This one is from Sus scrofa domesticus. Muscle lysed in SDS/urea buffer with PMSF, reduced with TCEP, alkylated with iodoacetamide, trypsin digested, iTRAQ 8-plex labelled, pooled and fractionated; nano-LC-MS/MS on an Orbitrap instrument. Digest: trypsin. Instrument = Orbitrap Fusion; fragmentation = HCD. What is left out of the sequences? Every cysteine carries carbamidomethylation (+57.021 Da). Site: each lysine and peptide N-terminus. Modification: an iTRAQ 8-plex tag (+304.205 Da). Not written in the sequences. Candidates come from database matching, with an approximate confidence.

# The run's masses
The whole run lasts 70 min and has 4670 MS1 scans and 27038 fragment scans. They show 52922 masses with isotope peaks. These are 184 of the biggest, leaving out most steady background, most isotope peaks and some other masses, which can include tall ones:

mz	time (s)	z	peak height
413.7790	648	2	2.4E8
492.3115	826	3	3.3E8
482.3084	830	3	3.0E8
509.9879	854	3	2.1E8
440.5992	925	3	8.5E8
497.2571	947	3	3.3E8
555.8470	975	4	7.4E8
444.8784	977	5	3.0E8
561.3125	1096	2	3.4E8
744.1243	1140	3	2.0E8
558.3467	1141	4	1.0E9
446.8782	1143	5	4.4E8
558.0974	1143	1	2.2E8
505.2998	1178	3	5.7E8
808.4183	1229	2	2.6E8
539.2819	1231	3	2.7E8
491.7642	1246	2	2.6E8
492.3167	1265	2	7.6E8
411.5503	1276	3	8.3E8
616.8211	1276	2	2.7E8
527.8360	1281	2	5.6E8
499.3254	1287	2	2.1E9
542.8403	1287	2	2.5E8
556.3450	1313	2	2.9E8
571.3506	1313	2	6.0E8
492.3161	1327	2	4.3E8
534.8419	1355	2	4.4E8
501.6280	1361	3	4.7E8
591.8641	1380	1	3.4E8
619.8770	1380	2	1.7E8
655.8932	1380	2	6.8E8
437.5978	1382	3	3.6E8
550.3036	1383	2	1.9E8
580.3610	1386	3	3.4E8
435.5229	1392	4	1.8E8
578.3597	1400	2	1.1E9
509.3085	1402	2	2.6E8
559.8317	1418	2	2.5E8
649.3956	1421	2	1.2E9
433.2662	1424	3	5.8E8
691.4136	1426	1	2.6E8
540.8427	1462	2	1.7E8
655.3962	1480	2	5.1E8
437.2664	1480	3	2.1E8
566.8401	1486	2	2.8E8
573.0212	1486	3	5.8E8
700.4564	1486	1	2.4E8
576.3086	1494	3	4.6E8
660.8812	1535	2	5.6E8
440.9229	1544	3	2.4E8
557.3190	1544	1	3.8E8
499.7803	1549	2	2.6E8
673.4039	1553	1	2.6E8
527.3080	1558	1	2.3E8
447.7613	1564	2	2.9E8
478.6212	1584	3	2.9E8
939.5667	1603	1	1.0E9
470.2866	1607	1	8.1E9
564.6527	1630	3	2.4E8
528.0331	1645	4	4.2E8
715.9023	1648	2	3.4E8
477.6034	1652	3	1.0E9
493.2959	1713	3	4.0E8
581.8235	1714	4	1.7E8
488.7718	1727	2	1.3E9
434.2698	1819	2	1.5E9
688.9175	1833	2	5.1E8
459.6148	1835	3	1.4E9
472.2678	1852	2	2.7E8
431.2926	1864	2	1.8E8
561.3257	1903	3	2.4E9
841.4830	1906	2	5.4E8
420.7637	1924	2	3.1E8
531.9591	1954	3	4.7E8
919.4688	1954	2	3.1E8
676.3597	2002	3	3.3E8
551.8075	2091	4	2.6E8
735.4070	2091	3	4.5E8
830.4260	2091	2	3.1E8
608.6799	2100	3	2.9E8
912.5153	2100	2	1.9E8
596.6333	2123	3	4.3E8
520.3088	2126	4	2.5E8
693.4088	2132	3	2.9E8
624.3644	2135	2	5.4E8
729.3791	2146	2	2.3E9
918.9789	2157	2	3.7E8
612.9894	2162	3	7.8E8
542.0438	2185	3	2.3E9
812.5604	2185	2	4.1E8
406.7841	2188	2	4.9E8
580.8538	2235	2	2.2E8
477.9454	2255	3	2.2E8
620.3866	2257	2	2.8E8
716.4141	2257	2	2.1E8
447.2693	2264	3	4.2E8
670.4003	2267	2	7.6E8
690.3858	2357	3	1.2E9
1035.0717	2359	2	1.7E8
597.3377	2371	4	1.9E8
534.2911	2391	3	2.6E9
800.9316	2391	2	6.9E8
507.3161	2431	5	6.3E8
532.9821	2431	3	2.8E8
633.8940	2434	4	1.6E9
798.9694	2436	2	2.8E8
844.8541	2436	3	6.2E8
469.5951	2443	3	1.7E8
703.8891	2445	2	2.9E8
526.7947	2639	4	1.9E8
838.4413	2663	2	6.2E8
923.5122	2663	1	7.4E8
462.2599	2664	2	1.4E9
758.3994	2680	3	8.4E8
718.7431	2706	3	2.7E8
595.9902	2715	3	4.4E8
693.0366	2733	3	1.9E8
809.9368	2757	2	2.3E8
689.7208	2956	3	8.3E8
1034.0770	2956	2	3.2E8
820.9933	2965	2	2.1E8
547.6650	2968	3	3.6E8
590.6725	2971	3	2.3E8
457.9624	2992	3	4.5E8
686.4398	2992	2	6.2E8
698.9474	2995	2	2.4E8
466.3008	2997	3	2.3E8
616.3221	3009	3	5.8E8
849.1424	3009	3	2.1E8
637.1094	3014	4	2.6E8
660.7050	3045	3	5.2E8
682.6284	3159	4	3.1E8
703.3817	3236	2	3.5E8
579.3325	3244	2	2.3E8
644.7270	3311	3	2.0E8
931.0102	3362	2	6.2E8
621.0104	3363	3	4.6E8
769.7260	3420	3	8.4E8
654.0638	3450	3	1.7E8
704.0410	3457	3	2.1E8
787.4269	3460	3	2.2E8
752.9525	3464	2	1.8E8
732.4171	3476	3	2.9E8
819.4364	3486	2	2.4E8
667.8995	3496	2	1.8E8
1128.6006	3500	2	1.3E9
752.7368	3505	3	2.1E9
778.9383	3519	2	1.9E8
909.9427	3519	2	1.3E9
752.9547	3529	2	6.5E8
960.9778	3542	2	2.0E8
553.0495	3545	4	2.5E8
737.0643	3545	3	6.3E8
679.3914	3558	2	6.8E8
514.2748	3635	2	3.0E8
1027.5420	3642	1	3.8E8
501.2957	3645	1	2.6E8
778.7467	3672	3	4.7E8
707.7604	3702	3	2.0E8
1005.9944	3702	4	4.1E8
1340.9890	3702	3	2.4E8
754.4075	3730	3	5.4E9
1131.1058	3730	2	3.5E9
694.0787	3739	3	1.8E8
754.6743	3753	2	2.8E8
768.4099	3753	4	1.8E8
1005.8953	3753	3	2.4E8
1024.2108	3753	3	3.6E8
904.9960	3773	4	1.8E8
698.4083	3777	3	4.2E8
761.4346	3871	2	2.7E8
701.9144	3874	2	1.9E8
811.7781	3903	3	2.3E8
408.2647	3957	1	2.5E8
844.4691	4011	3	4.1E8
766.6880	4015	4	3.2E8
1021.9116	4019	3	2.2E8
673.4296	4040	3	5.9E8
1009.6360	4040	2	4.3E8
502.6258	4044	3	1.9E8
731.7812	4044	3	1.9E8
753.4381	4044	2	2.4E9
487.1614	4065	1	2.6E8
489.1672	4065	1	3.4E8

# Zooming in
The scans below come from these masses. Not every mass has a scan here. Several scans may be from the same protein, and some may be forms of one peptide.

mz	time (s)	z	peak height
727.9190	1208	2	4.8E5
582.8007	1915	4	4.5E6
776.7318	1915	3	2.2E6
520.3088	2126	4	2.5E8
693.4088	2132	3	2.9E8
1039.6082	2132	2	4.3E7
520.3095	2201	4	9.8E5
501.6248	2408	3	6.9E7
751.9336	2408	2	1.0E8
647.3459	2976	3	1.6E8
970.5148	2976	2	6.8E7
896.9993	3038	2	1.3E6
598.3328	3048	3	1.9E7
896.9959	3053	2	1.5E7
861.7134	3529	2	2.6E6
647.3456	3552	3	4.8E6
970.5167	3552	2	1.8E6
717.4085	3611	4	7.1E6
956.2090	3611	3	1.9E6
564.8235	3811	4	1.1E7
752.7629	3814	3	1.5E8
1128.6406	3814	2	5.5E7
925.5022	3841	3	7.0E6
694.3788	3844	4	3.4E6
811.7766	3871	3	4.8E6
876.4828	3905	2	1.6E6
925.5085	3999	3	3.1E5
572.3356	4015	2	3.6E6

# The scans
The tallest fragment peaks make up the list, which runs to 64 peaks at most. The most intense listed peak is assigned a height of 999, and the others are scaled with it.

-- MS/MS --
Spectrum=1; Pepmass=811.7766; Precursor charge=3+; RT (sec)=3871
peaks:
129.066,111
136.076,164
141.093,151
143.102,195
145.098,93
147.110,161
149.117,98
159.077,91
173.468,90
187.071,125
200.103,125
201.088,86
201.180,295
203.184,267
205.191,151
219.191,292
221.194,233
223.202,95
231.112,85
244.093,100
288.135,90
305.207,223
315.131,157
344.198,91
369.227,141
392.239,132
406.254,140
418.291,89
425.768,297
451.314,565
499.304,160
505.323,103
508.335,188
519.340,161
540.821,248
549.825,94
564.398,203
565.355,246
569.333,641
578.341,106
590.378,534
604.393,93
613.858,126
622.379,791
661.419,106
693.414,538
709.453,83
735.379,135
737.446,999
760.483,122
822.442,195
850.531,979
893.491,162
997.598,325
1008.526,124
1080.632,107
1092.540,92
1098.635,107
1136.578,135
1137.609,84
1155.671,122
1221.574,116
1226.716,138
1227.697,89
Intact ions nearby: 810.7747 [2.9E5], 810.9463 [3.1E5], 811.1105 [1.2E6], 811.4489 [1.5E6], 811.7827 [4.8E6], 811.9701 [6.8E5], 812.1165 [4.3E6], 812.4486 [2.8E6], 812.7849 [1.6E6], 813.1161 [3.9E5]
Identified fragments: int GA (129.066); int TG (159.077); int AD (187.071); int GAA (200.103); int AE (201.088); int GAD (244.093); int AGAD (315.131); b1 (406.254); y1 (451.314); y2 (508.335); b2 (519.340); y3 (565.355); b3 (590.378); y4 (622.379); y5 (693.414); a4 (709.453); b4 (737.446); y6 (822.442); b5 (850.531); y7 (893.491); b6 (997.598); y8 (1008.526); b7-H2O (1080.632); b7 (1098.635); y10 (1136.578); b8 (1155.671); b9 (1226.716)
Putative peptide: TLAFLFTGAAGADAEAGGGK
Conf.: 0.99

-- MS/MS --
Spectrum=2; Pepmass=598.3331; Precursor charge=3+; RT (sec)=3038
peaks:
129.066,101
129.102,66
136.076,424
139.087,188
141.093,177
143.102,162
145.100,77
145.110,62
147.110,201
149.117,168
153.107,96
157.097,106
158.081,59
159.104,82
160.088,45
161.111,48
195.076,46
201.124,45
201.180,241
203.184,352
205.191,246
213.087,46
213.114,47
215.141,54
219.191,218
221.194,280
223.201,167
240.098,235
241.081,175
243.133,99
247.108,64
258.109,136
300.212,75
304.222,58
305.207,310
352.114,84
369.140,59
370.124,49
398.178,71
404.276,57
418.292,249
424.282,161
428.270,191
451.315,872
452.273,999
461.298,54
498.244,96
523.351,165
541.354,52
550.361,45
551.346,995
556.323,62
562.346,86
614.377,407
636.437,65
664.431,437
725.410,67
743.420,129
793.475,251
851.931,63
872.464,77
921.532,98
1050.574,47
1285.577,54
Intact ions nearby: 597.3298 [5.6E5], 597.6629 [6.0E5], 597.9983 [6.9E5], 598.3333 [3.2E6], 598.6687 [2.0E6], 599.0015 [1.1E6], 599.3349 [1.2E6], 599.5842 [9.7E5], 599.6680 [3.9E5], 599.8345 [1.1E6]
Identified fragments: immonium Y (136.076); int EQ-H2O (240.098); int LE (243.133); int EQ (258.109); a1 (424.282); y1 (451.315); b1 (452.273); a2 (523.351); b2 (551.346); y2 (614.377); a3 (636.437); b3 (664.431); y3-H2O (725.410); y3 (743.420); b4 (793.475); y4 (872.464); b5 (921.532); b6 (1050.574)
Putative peptide: FVLEQEEYK
Conf.: 0.99

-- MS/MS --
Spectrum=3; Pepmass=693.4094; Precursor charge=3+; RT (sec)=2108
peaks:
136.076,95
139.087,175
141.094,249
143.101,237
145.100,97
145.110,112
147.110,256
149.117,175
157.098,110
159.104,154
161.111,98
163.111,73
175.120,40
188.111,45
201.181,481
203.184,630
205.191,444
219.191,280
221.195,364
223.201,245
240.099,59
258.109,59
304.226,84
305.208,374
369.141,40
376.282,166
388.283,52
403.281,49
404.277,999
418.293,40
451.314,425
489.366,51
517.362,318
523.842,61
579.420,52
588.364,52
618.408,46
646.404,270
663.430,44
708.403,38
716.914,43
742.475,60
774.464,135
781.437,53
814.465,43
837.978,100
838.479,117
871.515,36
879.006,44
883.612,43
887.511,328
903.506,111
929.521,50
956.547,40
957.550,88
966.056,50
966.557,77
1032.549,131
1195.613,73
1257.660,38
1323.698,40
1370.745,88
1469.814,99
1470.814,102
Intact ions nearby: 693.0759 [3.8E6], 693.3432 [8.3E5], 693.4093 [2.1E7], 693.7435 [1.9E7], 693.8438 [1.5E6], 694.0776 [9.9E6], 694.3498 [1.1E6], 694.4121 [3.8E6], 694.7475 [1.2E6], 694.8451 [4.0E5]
Identified fragments: immonium Y (136.076); a1 (376.282); b1 (404.277); y1 (451.314); a2 (489.366); b2 (517.362); y3 2+ (523.842); y4 2+ (588.364); a3 (618.408); b3 (646.404); y6-NH3 2+ (708.403); y6 2+ (716.914); b4 (774.464); y7 2+ (781.437); b8 2+ (814.465); y8 2+ (837.978); y8 2+ M+1 (838.479); y2 (883.612); b5 (903.506); b6 (1032.549); b7 (1195.613)
Putative peptide: VLEQEEYKK
Conf.: 0.99

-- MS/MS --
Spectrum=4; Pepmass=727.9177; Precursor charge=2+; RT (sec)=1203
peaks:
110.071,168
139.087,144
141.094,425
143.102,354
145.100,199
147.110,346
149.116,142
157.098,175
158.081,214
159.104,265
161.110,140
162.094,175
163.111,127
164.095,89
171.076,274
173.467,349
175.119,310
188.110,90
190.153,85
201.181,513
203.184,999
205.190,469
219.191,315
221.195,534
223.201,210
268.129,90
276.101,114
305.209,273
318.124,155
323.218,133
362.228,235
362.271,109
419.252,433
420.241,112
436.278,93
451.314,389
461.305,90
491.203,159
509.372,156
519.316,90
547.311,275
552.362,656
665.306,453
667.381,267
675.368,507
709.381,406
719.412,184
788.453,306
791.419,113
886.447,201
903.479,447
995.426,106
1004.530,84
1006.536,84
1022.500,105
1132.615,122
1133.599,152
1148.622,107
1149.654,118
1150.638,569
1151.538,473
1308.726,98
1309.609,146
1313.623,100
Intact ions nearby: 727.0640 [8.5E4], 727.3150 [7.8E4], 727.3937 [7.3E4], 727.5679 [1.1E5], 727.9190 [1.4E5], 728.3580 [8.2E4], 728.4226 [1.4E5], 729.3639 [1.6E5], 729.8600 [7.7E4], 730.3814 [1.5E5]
Identified fragments: intact tag (305.209); b1 (419.252); y1 (451.314); a2 (519.316); b2 (547.311); y2 (552.362); b3 (675.368); p-NH3 2+ (719.412); b4 (788.453); b5-NH3 (886.447); b5 (903.479); b6 (1004.530)
Putative peptide: NQQLDTK
Conf.: 0.99

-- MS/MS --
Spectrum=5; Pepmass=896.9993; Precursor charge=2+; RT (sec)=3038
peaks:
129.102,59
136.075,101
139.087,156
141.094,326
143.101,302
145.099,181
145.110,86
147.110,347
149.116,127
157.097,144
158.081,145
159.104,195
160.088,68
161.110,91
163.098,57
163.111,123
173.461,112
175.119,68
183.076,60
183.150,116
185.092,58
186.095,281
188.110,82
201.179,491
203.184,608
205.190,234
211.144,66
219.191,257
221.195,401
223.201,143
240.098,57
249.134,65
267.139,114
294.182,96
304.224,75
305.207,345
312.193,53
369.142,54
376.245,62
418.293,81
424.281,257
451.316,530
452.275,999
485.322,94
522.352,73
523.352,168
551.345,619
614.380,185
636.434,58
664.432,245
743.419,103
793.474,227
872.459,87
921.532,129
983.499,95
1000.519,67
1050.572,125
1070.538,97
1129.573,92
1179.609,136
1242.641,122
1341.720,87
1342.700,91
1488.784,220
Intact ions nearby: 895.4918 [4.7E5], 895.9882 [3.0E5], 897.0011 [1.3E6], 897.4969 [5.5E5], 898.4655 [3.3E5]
Same neutral mass as scan 2, at another charge and at about the same time. Recurring here: scan 2's b3, b4, b5, b6, y1, y2, y3 and y4.
Identified fragments: immonium Y (136.075); a1 (424.281); y1 (451.316); b1 (452.275); a2 (523.352); b2 (551.345); y2 (614.380); a3 (636.434); b3 (664.432); y3 (743.419); b4 (793.474); y4 (872.459); b5 (921.532); y5-NH3 (983.499); y5 (1000.519); b6 (1050.572); y6 (1129.573); b7 (1179.609); y7 (1242.641); y8 (1341.720); b8 (1342.700)
Putative peptide: FVLEQEEYK
Conf.: 0.99

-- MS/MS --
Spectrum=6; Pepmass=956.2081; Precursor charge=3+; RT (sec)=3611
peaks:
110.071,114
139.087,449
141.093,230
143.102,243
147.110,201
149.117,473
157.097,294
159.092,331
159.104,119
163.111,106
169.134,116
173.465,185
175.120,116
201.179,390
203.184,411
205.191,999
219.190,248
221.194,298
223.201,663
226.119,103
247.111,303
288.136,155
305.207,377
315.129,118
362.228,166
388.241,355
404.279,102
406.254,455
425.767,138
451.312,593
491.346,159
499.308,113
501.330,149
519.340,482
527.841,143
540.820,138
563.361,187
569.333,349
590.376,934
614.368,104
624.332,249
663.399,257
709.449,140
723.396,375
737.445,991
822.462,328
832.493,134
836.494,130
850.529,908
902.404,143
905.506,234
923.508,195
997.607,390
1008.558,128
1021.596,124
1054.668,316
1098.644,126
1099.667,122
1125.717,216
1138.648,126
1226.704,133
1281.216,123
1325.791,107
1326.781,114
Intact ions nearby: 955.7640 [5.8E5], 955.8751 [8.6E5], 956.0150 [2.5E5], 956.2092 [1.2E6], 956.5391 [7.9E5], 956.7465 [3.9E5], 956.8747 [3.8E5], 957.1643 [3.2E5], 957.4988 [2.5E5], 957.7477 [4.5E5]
Identified fragments: int AGAD (315.129); b1 (406.254); y1 (451.312); a2 (491.346); b2-H2O (501.330); b2 (519.340); y5 2+ (527.841); y6 2+ (563.361); b3 (590.376); y8 2+ (663.399); a4 (709.449); b4 (737.445); b5 (850.529); b6 (997.607); y16 2+ (1008.558); y5 (1054.668); b7 (1098.644); y6 (1125.717); b9 (1226.704); y8 (1325.791)
Putative peptide: TLAFLFTGAAGADAEAGGGKK as its M+1 isotope
Conf.: 0.99

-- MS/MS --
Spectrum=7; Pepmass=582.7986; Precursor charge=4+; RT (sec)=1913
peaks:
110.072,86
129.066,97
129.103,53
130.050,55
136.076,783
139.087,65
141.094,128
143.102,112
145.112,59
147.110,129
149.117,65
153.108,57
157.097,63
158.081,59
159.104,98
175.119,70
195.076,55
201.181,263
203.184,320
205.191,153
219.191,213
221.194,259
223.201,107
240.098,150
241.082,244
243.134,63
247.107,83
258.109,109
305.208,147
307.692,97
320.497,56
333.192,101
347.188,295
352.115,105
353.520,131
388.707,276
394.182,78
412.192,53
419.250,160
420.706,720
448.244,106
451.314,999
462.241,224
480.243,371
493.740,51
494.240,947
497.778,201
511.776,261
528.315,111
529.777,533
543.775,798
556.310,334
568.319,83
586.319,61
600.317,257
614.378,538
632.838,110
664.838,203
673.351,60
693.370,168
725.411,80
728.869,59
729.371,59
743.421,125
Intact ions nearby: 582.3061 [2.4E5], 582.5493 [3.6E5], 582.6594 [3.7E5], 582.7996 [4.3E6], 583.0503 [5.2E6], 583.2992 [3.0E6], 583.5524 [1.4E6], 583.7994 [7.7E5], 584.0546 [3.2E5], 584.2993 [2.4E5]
Against scan 5, this peptide measures about 535.18 Da heavier. Shared peaks include that scan's y1, y2 and y3.
Identified fragments: immonium H (110.072); immonium Y (136.076); int EQ-H2O (240.098); int LE (243.134); int EQ (258.109); y2 2+ (307.692); b3 2+ (347.188); b4-NH3 2+ (412.192); b1 (419.250); b4 2+ (420.706); y1 (451.314); b5 2+ (494.240); a2 (528.315); b6 2+ (543.775); b2 (556.310); b7 2+ (600.317); y2 (614.378); b8 2+ (664.838); b3 (693.370); y3-H2O (725.411); b9 2+ (728.869); b9 2+ M+1 (729.371); y3 (743.421)
Putative peptide: NHHM(+15.99)FVLEQEEYK
Conf.: 0.99

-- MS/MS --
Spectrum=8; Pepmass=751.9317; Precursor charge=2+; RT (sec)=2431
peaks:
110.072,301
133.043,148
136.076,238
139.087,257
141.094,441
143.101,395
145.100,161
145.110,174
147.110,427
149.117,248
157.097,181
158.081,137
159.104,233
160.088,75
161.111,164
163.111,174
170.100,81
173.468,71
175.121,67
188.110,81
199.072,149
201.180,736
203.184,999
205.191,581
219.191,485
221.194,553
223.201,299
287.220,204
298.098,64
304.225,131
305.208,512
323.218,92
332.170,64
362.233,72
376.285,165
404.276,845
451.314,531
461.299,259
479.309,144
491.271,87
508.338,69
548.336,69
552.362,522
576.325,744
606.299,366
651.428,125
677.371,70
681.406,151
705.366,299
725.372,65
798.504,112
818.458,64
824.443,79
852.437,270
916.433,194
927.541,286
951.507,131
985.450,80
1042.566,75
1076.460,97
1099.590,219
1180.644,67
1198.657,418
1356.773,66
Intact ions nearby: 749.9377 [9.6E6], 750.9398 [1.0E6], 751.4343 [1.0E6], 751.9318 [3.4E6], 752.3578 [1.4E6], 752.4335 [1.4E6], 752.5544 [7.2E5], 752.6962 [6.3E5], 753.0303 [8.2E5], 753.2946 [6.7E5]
Identified fragments: a1 (376.285); b1 (404.276); y1 (451.314); b2 (461.299); a3 (548.336); y2 (552.362); b3 (576.325); y3 (651.428); a4 (677.371); b4 (705.366); y4 (798.504); a5 (824.443); b5 (852.437); y5 (927.541); b6 (951.507); y6 (1042.566); y7 (1099.590)
Putative peptide: VGN(+0.98)EFVTK
Conf.: 0.99

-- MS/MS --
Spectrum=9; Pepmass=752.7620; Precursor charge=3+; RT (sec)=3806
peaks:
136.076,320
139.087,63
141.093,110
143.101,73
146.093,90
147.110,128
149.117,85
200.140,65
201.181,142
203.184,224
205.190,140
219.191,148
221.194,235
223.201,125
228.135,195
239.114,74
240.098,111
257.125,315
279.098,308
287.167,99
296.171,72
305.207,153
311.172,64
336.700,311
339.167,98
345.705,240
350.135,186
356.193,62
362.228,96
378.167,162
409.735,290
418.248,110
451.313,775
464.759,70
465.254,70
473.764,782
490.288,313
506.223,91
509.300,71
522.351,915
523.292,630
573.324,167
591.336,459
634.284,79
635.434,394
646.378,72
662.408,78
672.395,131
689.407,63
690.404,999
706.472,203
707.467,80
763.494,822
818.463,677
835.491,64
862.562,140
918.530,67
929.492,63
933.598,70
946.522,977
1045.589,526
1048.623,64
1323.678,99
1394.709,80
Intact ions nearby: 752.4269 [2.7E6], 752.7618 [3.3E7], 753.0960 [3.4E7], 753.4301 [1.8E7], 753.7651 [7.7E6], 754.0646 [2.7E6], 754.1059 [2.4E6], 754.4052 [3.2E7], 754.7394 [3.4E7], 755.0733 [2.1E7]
Identified fragments: immonium Y (136.076); int VQ-CO (200.140); int VQ (228.135); int QQ (257.125); int YN(+0.98) (279.098); int YN(+0.98)A (350.135); int VQQ (356.193); b1 (362.228); y1 (451.313); b2 (490.288); int QVYN(+0.98) (506.223); y2 (522.351); b3-H2O (573.324); b3 (591.336); y3 (635.434); a4 (662.408); b4-H2O (672.395); b4 (690.404); y4 (706.472); y5 (763.494); b5 (818.463); y6 (862.562); a6 (918.530); b6-NH3 (929.492); y7 (933.598); b6 (946.522); b7 (1045.589); y8 (1048.623); b9 (1323.678); b10 (1394.709)
Putative peptide: GQTVQQVYN(+0.98)AVGALAK
Conf.: 0.99

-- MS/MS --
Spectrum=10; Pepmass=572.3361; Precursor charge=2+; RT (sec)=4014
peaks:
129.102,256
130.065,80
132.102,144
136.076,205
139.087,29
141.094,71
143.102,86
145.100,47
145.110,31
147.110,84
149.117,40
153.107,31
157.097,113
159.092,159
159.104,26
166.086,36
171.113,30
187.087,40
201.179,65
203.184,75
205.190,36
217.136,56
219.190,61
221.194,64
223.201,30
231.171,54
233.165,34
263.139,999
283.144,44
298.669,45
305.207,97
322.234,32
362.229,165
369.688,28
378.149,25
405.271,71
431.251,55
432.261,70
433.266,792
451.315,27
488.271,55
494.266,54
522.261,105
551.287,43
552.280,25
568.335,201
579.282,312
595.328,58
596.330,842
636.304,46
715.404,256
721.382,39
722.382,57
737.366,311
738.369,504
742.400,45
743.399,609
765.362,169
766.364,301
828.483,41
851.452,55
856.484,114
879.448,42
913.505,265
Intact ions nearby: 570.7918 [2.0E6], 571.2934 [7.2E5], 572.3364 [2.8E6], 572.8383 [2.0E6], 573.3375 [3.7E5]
Identified fragments: y1 (132.102); immonium Y (136.076); y2 (231.171); a1 (405.271); b1 (433.266); a2 (568.335); b2 (596.330); a3 (715.404); b3 (743.399); a4 (828.483); b4 (856.484); b5 (913.505)
Putative peptide: QYFIGVL
Conf.: 0.95

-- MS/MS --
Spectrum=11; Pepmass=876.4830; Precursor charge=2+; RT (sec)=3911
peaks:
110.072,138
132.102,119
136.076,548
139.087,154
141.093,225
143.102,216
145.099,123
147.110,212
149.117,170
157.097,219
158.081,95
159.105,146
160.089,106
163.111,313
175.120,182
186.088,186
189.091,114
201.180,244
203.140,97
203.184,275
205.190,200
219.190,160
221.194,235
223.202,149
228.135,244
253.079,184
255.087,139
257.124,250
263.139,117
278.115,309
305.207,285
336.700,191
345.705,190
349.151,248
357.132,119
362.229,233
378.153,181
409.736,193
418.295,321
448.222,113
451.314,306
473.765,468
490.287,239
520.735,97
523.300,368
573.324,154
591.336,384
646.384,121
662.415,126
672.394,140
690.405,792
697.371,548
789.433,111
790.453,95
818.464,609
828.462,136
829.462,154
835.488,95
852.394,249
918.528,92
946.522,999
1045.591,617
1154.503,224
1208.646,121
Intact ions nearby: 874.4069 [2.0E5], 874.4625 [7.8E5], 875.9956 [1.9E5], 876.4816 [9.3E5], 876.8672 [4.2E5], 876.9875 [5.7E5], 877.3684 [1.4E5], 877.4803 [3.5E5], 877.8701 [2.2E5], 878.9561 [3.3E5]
Compared with scan 9, this peptide measures about 504.31 Da lighter. Recurring here: scan 9's b1, b2, b3, b4, b5, b6 and b7.
Identified fragments: y1 (132.102); immonium Y (136.076); y2 (203.140); int AVG (228.135); int YNA (349.151); b1 (362.229); b2 (490.287); b3-H2O (573.324); b3 (591.336); a4 (662.415); b4-H2O (672.394); b4 (690.405); b5 (818.464); a6 (918.528); b6 (946.522); b7 (1045.591); b8 (1208.646)
Putative peptide: GQTVQQVYNAVGAL
Conf.: 0.99

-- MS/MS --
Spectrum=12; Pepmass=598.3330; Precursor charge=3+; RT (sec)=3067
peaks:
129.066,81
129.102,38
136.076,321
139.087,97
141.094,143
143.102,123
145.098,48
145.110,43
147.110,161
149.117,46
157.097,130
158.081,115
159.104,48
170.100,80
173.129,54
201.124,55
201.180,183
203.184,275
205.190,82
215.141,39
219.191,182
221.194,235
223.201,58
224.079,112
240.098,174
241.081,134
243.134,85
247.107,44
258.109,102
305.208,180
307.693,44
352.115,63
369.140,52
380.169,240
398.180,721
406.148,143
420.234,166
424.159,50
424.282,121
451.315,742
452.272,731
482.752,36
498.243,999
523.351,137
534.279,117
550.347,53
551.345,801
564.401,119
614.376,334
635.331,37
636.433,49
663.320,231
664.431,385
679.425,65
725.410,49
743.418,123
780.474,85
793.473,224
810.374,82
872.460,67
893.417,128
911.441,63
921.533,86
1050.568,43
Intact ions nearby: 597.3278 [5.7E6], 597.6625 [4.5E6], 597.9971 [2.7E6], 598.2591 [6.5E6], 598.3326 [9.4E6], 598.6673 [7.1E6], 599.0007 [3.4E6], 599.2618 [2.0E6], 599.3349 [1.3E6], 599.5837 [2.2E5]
The same precursor as scan 2 and at about the same time. The peaks in common include that scan's b3, b4, b5, b6, y1, y2, y3 and y4.
Identified fragments: immonium Y (136.076); intact tag (305.208); y2 2+ (307.693); a1 (424.282); y1 (451.315); a2 (523.351); b2 (551.345); y2 (614.376); a3 (636.433); b3 (664.431); y3-H2O (725.410); y3 (743.418); b4 (793.473); y4 (872.460); b5 (921.533); b6 (1050.568)
Putative peptide: FVLEQEEYK
Conf.: 0.99

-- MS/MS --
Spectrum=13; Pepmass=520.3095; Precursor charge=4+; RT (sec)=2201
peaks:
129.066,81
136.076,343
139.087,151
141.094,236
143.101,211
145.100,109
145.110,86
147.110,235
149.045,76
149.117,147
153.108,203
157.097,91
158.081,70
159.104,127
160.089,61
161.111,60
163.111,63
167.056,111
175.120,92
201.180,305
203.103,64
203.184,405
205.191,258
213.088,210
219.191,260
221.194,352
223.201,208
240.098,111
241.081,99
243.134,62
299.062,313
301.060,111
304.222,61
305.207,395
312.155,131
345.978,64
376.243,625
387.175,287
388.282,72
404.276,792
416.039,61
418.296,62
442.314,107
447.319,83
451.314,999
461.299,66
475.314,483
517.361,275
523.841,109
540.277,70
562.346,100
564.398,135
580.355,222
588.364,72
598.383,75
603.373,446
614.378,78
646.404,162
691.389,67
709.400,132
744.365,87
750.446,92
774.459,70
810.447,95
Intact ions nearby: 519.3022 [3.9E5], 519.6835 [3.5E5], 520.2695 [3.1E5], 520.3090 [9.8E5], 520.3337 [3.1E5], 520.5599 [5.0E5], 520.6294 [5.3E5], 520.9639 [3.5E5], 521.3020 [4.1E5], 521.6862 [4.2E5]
The same neutral mass as scan 3, in a different charge state, but 2 min later. Shared peaks include that scan's b1, b2, b3, b4, y1, y3 2+ and y4 2+.
Identified fragments: immonium Y (136.076); intact tag (305.207); b1 (404.276); y2 2+ (442.314); y1 (451.314); b2 (517.361); y3 2+ (523.841); y4 2+ (588.364); b3 (646.404); b4 (774.459)
Putative peptide: VLEQEEYKK
Conf.: 0.99

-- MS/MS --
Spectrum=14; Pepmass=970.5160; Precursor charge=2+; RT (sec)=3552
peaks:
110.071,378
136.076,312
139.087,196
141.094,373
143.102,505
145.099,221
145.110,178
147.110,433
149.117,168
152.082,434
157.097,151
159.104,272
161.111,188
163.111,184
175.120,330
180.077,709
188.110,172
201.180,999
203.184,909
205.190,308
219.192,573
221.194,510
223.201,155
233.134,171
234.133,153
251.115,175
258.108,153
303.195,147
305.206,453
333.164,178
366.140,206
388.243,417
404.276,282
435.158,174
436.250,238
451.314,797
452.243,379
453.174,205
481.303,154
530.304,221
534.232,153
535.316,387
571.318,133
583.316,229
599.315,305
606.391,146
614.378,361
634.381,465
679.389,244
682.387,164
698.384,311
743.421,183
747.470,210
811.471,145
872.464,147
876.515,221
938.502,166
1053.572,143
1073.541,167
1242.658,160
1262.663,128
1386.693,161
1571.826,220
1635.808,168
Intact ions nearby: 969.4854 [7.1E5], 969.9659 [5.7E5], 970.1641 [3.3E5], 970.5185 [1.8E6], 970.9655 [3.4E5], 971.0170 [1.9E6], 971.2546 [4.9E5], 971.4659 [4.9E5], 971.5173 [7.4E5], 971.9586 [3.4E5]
Relative to scan 7, this peptide measures about 388.15 Da lighter. Recurring here: scan 7's y1, y2 and y3.
Identified fragments: immonium Y (136.076); y1 (451.314); b1 (452.243); b2-CH4SO (535.316); a2 (571.318); b2 (599.315); y2 (614.378); b3-CH4SO (634.381); b3 (698.384); y3 (743.421); b4-CH4SO (747.470); b4 (811.471); y4 (872.464); b5-CH4SO (876.515); y7 (1242.658)
Putative peptide: M(+15.99)FVLEQEEYK
Conf.: 0.99

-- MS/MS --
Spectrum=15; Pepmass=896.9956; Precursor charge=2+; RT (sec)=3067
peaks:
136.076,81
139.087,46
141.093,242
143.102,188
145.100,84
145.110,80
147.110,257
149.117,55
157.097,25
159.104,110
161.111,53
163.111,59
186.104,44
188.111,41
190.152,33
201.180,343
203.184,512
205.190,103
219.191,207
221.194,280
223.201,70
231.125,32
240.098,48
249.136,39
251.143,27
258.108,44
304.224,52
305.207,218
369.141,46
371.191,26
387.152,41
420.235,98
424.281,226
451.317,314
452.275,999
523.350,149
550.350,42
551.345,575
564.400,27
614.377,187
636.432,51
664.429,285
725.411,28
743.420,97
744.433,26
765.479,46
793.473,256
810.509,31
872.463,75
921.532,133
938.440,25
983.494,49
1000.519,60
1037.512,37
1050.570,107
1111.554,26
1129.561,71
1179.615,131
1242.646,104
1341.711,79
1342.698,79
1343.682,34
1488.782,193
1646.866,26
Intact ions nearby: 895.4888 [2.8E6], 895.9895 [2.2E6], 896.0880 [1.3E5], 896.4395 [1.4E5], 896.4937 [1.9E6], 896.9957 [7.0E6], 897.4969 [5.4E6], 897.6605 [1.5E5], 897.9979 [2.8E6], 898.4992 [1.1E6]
The same neutral mass as scan 12, at another charge and at about the same time. The peaks in common include scan 12's b3, b4, b5, b6, y1, y2, y3 and y4.
Identified fragments: immonium Y (136.076); int EQ-H2O (240.098); int EQ (258.108); int EQE-H2O (369.141); int LEQ (371.191); int EQE (387.152); a1 (424.281); y1 (451.317); b1 (452.275); a2 (523.350); b2 (551.345); y2 (614.377); a3 (636.432); b3 (664.429); y3-H2O (725.411); y3 (743.420); a4 (765.479); b4 (793.473); y4 (872.463); b5 (921.532); y5-NH3 (983.494); y5 (1000.519); b6 (1050.570); y6-H2O (1111.554); y6 (1129.561); b7 (1179.615); y7 (1242.646); y8 (1341.711)
Putative peptide: FVLEQEEYK
Conf.: 0.99

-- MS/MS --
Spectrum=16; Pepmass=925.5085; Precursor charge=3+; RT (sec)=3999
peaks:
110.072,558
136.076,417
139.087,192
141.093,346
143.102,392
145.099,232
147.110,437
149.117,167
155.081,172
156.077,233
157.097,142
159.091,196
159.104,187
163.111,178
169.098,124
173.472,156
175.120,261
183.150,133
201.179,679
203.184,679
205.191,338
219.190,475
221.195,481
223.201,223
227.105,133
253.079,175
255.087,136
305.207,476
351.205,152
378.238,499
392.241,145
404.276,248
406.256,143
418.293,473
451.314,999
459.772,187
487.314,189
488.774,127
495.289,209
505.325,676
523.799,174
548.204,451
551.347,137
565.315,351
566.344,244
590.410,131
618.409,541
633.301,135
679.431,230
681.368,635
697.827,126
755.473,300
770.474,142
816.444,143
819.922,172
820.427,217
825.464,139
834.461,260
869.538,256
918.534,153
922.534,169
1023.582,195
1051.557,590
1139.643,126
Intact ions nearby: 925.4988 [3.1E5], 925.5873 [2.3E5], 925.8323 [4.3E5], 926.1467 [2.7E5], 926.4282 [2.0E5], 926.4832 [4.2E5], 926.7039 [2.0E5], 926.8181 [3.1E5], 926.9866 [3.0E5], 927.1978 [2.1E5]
Identified fragments: immonium H (110.072); immonium Y (136.076); immonium W (159.091); b4 2+ (378.238); b1 (392.241); y1 (451.314); b5 2+ (459.772); b2-H2O (487.314); b6 2+ (495.289); b2 (505.325); b7 2+ (523.799); b8-H2O 2+ (565.315); y2 (566.344); a3 (590.410); b3 (618.409); y3 (679.431); b10 2+ (681.368); b4 (755.473); b12 2+ (819.922); b12 2+ M+1 (820.427); b5 (918.534); y5 (922.534); y6 (1023.582)
Putative peptide: SLIHYAGTVDYNITGWLDK
Conf.: 0.90

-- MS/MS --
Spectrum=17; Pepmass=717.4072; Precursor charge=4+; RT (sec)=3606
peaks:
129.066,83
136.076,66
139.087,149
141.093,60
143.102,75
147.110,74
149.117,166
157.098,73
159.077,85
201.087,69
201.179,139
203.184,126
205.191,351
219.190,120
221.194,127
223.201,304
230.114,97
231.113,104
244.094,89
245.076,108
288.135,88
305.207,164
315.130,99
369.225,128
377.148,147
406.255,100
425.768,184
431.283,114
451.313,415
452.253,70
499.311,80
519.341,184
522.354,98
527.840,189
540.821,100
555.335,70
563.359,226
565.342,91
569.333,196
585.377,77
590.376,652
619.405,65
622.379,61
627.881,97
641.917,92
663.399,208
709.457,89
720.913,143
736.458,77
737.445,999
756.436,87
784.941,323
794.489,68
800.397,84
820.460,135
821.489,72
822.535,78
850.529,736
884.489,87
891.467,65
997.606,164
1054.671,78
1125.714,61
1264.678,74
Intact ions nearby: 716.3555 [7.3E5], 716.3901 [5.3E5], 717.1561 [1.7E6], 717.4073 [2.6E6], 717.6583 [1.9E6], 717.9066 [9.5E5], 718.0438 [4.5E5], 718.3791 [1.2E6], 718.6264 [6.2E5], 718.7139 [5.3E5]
Identified fragments: int GA (129.066); int TG (159.077); int AE (201.087); int TGA (230.114); int GAD (244.094); int AGAD (315.130); b1 (406.255); y1 (451.313); b2 (519.341); y5 2+ (527.840); y6 2+ (563.359); b3 (590.376); y7 2+ (627.881); y8 2+ (663.399); y9 2+ (720.913); b4 (737.445); y10 2+ (756.436); y11 2+ (784.941); y12 2+ (820.460); a5 (822.535); b5 (850.529); y14 2+ (884.489); y5 (1054.671); y6 (1125.714)
Putative peptide: TLAFLFTGAAGADAEAGGGKK as its M+1 isotope
Conf.: 0.99

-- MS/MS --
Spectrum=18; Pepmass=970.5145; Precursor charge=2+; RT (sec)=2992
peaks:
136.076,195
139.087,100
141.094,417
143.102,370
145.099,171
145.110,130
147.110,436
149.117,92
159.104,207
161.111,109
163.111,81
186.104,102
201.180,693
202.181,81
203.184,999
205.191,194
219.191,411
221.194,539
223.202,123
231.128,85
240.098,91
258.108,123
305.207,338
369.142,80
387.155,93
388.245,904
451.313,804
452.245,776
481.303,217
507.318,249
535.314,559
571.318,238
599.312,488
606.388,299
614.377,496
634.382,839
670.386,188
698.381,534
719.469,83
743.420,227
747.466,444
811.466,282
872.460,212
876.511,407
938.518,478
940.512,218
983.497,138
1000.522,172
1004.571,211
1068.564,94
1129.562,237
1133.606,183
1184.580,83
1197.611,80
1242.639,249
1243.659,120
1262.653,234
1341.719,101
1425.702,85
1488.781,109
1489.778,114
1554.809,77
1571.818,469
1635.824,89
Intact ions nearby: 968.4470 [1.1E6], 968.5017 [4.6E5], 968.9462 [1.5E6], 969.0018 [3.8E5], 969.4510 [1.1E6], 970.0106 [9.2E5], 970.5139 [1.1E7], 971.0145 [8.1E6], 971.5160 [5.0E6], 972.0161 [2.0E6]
Same precursor as scan 14, but 9 min earlier. Recurring here: that scan's b2, b3, b4, y1, y2, y3, y4 and y7.
Identified fragments: immonium Y (136.076); y1 (451.313); b1 (452.245); b2-CH4SO (535.314); a2 (571.318); b2 (599.312); y2 (614.377); b3-CH4SO (634.382); a3 (670.386); b3 (698.381); y3 (743.420); b4-CH4SO (747.466); b4 (811.466); y4 (872.460); b5-CH4SO (876.511); p-CH4SO 2+ (938.518); b5 (940.512); y5-NH3 (983.497); y5 (1000.522); b6-CH4SO (1004.571); b6 (1068.564); y6 (1129.562); b7-CH4SO (1133.606); b7 (1197.611); y7 (1242.639); b8-CH4SO (1262.653); y8 (1341.719); y9 (1488.781); y9 M+1 (1489.778)
Putative peptide: M(+15.99)FVLEQEEYK
Conf.: 0.99

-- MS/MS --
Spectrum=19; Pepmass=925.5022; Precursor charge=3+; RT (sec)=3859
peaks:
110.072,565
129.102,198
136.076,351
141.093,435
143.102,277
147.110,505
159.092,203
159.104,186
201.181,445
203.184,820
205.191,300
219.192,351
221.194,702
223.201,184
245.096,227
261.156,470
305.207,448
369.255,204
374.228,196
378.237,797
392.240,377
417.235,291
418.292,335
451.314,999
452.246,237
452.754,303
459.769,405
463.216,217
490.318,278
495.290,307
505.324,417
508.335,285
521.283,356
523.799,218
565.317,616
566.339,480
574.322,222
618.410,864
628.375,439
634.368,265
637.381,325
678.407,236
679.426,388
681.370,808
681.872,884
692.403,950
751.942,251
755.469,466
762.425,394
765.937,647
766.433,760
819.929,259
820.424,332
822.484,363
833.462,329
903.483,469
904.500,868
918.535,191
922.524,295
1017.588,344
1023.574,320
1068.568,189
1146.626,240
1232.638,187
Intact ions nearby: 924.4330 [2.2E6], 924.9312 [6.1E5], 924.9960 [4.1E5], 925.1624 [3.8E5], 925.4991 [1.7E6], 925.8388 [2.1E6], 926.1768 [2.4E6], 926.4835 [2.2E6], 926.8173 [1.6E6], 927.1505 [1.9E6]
Same precursor as scan 16, but 2 min earlier. Recurring here: scan 16's b7 2+, b10 2+, b12 2+, y1, y2, y3, y5 and y6.
Identified fragments: immonium H (110.072); immonium Y (136.076); immonium W (159.092); b4 2+ (378.237); b1 (392.240); y1 (451.314); y5-H2O 2+ (452.754); b5 2+ (459.769); b6 2+ (495.290); b2 (505.324); b7 2+ (523.799); b8-H2O 2+ (565.317); y2 (566.339); b8 2+ (574.322); b3 (618.410); y3 (679.426); b10 2+ (681.370); b10 2+ M+1 (681.872); b4 (755.469); b12 2+ (819.929); b12 2+ M+1 (820.424); b5 (918.535); y5 (922.524); y6 (1023.574)
Putative peptide: SLIHYAGTVDYNITGWLDK
Conf.: 0.99

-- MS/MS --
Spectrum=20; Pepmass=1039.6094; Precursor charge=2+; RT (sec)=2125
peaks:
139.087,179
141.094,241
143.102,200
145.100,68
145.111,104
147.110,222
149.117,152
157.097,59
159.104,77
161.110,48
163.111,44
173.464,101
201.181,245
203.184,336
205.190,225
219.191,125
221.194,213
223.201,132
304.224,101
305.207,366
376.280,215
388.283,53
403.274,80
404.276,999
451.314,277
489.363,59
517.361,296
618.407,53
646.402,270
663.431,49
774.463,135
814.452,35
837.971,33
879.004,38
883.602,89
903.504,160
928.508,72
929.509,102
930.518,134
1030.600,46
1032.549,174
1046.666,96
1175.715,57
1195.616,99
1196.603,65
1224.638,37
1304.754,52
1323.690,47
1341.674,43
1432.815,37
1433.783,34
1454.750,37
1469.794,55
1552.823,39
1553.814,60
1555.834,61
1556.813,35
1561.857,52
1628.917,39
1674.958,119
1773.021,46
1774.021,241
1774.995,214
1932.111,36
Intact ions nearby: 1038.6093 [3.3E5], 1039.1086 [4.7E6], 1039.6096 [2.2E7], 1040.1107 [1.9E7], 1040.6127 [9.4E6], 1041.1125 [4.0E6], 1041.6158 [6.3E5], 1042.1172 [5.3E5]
The same neutral mass as scan 3, in a different charge state and at about the same time. The peaks in common include scan 3's b4, b5, b6, b7, b8 2+, y1, y2 and y8 2+.
Identified fragments: a1 (376.280); b1 (404.276); y1 (451.314); a2 (489.363); b2 (517.361); a3 (618.407); b3 (646.402); b4 (774.463); b8 2+ (814.452); y8 2+ (837.971); y2 (883.602); b5 (903.504); p-H2O 2+ (1030.600); b6 (1032.549); y3 (1046.666); y4 (1175.715); b7 (1195.616); y5 (1304.754); y6 (1432.815); y7 (1561.857); y8 (1674.958)
Putative peptide: VLEQEEYKK
Conf.: 0.99

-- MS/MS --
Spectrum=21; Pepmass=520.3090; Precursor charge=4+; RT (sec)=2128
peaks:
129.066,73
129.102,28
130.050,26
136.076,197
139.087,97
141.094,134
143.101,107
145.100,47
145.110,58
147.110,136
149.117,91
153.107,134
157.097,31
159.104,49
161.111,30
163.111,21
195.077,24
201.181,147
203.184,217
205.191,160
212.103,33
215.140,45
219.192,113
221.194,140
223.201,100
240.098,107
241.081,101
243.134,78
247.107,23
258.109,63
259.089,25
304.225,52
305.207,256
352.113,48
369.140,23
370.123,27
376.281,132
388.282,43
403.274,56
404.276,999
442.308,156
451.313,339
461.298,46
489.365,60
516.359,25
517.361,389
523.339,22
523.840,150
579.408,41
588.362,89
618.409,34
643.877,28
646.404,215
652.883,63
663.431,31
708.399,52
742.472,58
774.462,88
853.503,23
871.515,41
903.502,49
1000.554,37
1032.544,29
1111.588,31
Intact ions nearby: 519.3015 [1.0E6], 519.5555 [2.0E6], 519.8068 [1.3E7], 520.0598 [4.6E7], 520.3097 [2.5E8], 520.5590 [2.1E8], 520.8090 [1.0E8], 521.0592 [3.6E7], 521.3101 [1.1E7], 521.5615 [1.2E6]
The same neutral mass as scan 3, in a different charge state and at about the same time. Shared peaks include that scan's b2, b3, b4, b5, b6, y1, y3 2+ and y4 2+.
Identified fragments: immonium Y (136.076); int EQ-H2O (240.098); int EE-H2O (241.081); int LE (243.134); int EQ (258.109); int EE (259.089); a1 (376.281); b1 (404.276); y2 2+ (442.308); y1 (451.313); a2 (489.365); b2 (517.361); y3 2+ (523.840); y4 2+ (588.362); a3 (618.409); y5-H2O 2+ (643.877); b3 (646.404); y5 2+ (652.883); y6-NH3 2+ (708.399); b4 (774.462); b5 (903.502); b6 (1032.544)
Putative peptide: VLEQEEYKK
Conf.: 0.99

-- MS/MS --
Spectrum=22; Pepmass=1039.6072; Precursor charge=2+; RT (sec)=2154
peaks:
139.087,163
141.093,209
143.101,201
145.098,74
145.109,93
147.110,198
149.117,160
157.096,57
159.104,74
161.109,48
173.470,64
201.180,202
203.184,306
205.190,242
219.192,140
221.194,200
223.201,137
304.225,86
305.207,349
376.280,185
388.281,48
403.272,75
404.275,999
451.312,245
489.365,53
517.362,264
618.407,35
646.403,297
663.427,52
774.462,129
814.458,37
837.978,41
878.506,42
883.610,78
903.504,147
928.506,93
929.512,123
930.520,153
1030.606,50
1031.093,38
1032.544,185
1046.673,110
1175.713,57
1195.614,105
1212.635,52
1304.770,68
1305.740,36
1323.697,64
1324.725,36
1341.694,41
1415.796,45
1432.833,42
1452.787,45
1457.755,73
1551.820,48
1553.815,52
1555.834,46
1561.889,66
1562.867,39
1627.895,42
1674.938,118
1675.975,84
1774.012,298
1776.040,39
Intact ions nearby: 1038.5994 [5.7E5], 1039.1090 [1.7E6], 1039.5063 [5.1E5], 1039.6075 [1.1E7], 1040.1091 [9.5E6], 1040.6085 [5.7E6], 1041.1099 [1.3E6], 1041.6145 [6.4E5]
Same precursor as scan 20 and at about the same time. The peaks in common include scan 20's y1, y2, y3, y4, y5, y6, y8 and y8 2+.
Identified fragments: a1 (376.280); b1 (404.275); y1 (451.312); a2 (489.365); b2 (517.362); a3 (618.407); b3 (646.403); b4 (774.462); b8 2+ (814.458); y8 2+ (837.978); y2 (883.610); b5 (903.504); p-H2O 2+ (1030.606); p-NH3 2+ (1031.093); b6 (1032.544); y3 (1046.673); y4 (1175.713); b7 (1195.614); y5 (1304.770); y6-NH3 (1415.796); y6 (1432.833); b8 (1627.895); y8 (1674.938)
Putative peptide: VLEQEEYKK
Conf.: 0.99

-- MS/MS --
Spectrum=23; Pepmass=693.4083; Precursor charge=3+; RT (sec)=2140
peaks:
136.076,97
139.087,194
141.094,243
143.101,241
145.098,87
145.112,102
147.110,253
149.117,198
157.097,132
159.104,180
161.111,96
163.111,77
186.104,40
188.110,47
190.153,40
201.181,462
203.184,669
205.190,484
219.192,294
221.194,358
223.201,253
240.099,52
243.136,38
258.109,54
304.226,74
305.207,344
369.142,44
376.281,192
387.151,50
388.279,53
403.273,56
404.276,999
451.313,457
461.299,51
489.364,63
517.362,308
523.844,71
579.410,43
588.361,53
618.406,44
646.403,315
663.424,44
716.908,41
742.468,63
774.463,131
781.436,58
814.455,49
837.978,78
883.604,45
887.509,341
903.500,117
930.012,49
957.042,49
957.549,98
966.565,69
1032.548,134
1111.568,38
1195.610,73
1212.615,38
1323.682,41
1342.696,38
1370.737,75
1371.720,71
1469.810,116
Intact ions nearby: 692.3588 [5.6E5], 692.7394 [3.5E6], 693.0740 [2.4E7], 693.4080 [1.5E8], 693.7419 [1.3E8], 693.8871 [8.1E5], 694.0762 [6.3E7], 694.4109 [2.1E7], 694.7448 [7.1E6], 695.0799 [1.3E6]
The same neutral mass as scan 20, at another charge and at about the same time. The peaks in common include scan 20's b4, b5, b6, b7, b8 2+, y1, y2 and y8 2+.
Identified fragments: immonium Y (136.076); a1 (376.281); int EQE (387.151); b1 (404.276); y1 (451.313); a2 (489.364); b2 (517.362); y3 2+ (523.844); y4 2+ (588.361); a3 (618.406); b3 (646.403); y6 2+ (716.908); b4 (774.463); y7 2+ (781.436); b8 2+ (814.455); y8 2+ (837.978); y2 (883.604); b5 (903.500); b6 (1032.548); b7 (1195.610)
Putative peptide: VLEQEEYKK
Conf.: 0.99

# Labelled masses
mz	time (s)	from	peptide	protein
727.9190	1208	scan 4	NQQLDTK	MYH1 (or a close relative)
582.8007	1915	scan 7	NHHM(+15.99)FVLEQEEYK	MYH1 (or a close relative)
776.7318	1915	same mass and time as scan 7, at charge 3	NHHM(+15.99)FVLEQEEYK	MYH1 (or a close relative)
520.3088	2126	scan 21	VLEQEEYKK	MYH1 (or a close relative)
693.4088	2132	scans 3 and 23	VLEQEEYKK	MYH1 (or a close relative)
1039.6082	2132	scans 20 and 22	VLEQEEYKK	MYH1 (or a close relative)
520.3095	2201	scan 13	VLEQEEYKK	MYH1 (or a close relative)
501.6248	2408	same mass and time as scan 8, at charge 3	VGN(+0.98)EFVTK	MYH1 (or a close relative)
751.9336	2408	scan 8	VGN(+0.98)EFVTK	MYH1 (or a close relative)
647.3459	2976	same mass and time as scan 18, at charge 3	M(+15.99)FVLEQEEYK	MYH1 (or a close relative)
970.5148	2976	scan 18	M(+15.99)FVLEQEEYK	MYH1 (or a close relative)
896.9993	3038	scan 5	FVLEQEEYK	MYH1 (or a close relative)
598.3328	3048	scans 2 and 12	FVLEQEEYK	MYH1 (or a close relative)
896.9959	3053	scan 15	FVLEQEEYK	MYH1 (or a close relative)
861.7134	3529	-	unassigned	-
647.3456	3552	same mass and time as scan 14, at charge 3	M(+15.99)FVLEQEEYK	MYH1 (or a close relative)
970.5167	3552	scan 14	M(+15.99)FVLEQEEYK	MYH1 (or a close relative)
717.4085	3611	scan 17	TLAFLFTGAAGADAEAGGGKK as its M+1 isotope	MYH1
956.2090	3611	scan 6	TLAFLFTGAAGADAEAGGGKK as its M+1 isotope	MYH1
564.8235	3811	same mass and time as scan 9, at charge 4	GQTVQQVYN(+0.98)AVGALAK	MYH1 (or a close relative)
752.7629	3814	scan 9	GQTVQQVYN(+0.98)AVGALAK	MYH1 (or a close relative)
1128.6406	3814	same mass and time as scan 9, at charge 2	GQTVQQVYN(+0.98)AVGALAK	MYH1 (or a close relative)
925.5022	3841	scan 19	SLIHYAGTVDYNITGWLDK	MYH1 (or a close relative)
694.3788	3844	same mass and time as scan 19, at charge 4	SLIHYAGTVDYNITGWLDK	MYH1 (or a close relative)
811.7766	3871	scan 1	TLAFLFTGAAGADAEAGGGK	MYH1
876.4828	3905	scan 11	GQTVQQVYNAVGAL	MYH1 (or a close relative)
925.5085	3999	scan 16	SLIHYAGTVDYNITGWLDK	MYH1 (or a close relative)
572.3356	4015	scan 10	QYFIGVL	MYH1 (or a close relative)

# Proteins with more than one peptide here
- Scans 1, 2, 3, 4, 5, 6, 7, 8, 9, 10, 11, 12, 13, 14, 15, 16, 17, 18, 19, 20, 21, 22 and 23: 12 peptides of Myosin-1 (MYH1, Q9TV61). These scans cover residues 409-432, 447-453, 457-463, 493-506, 581-599 and 619-639 of its 1939 residues. 10 of the peptides could also come from a close relative.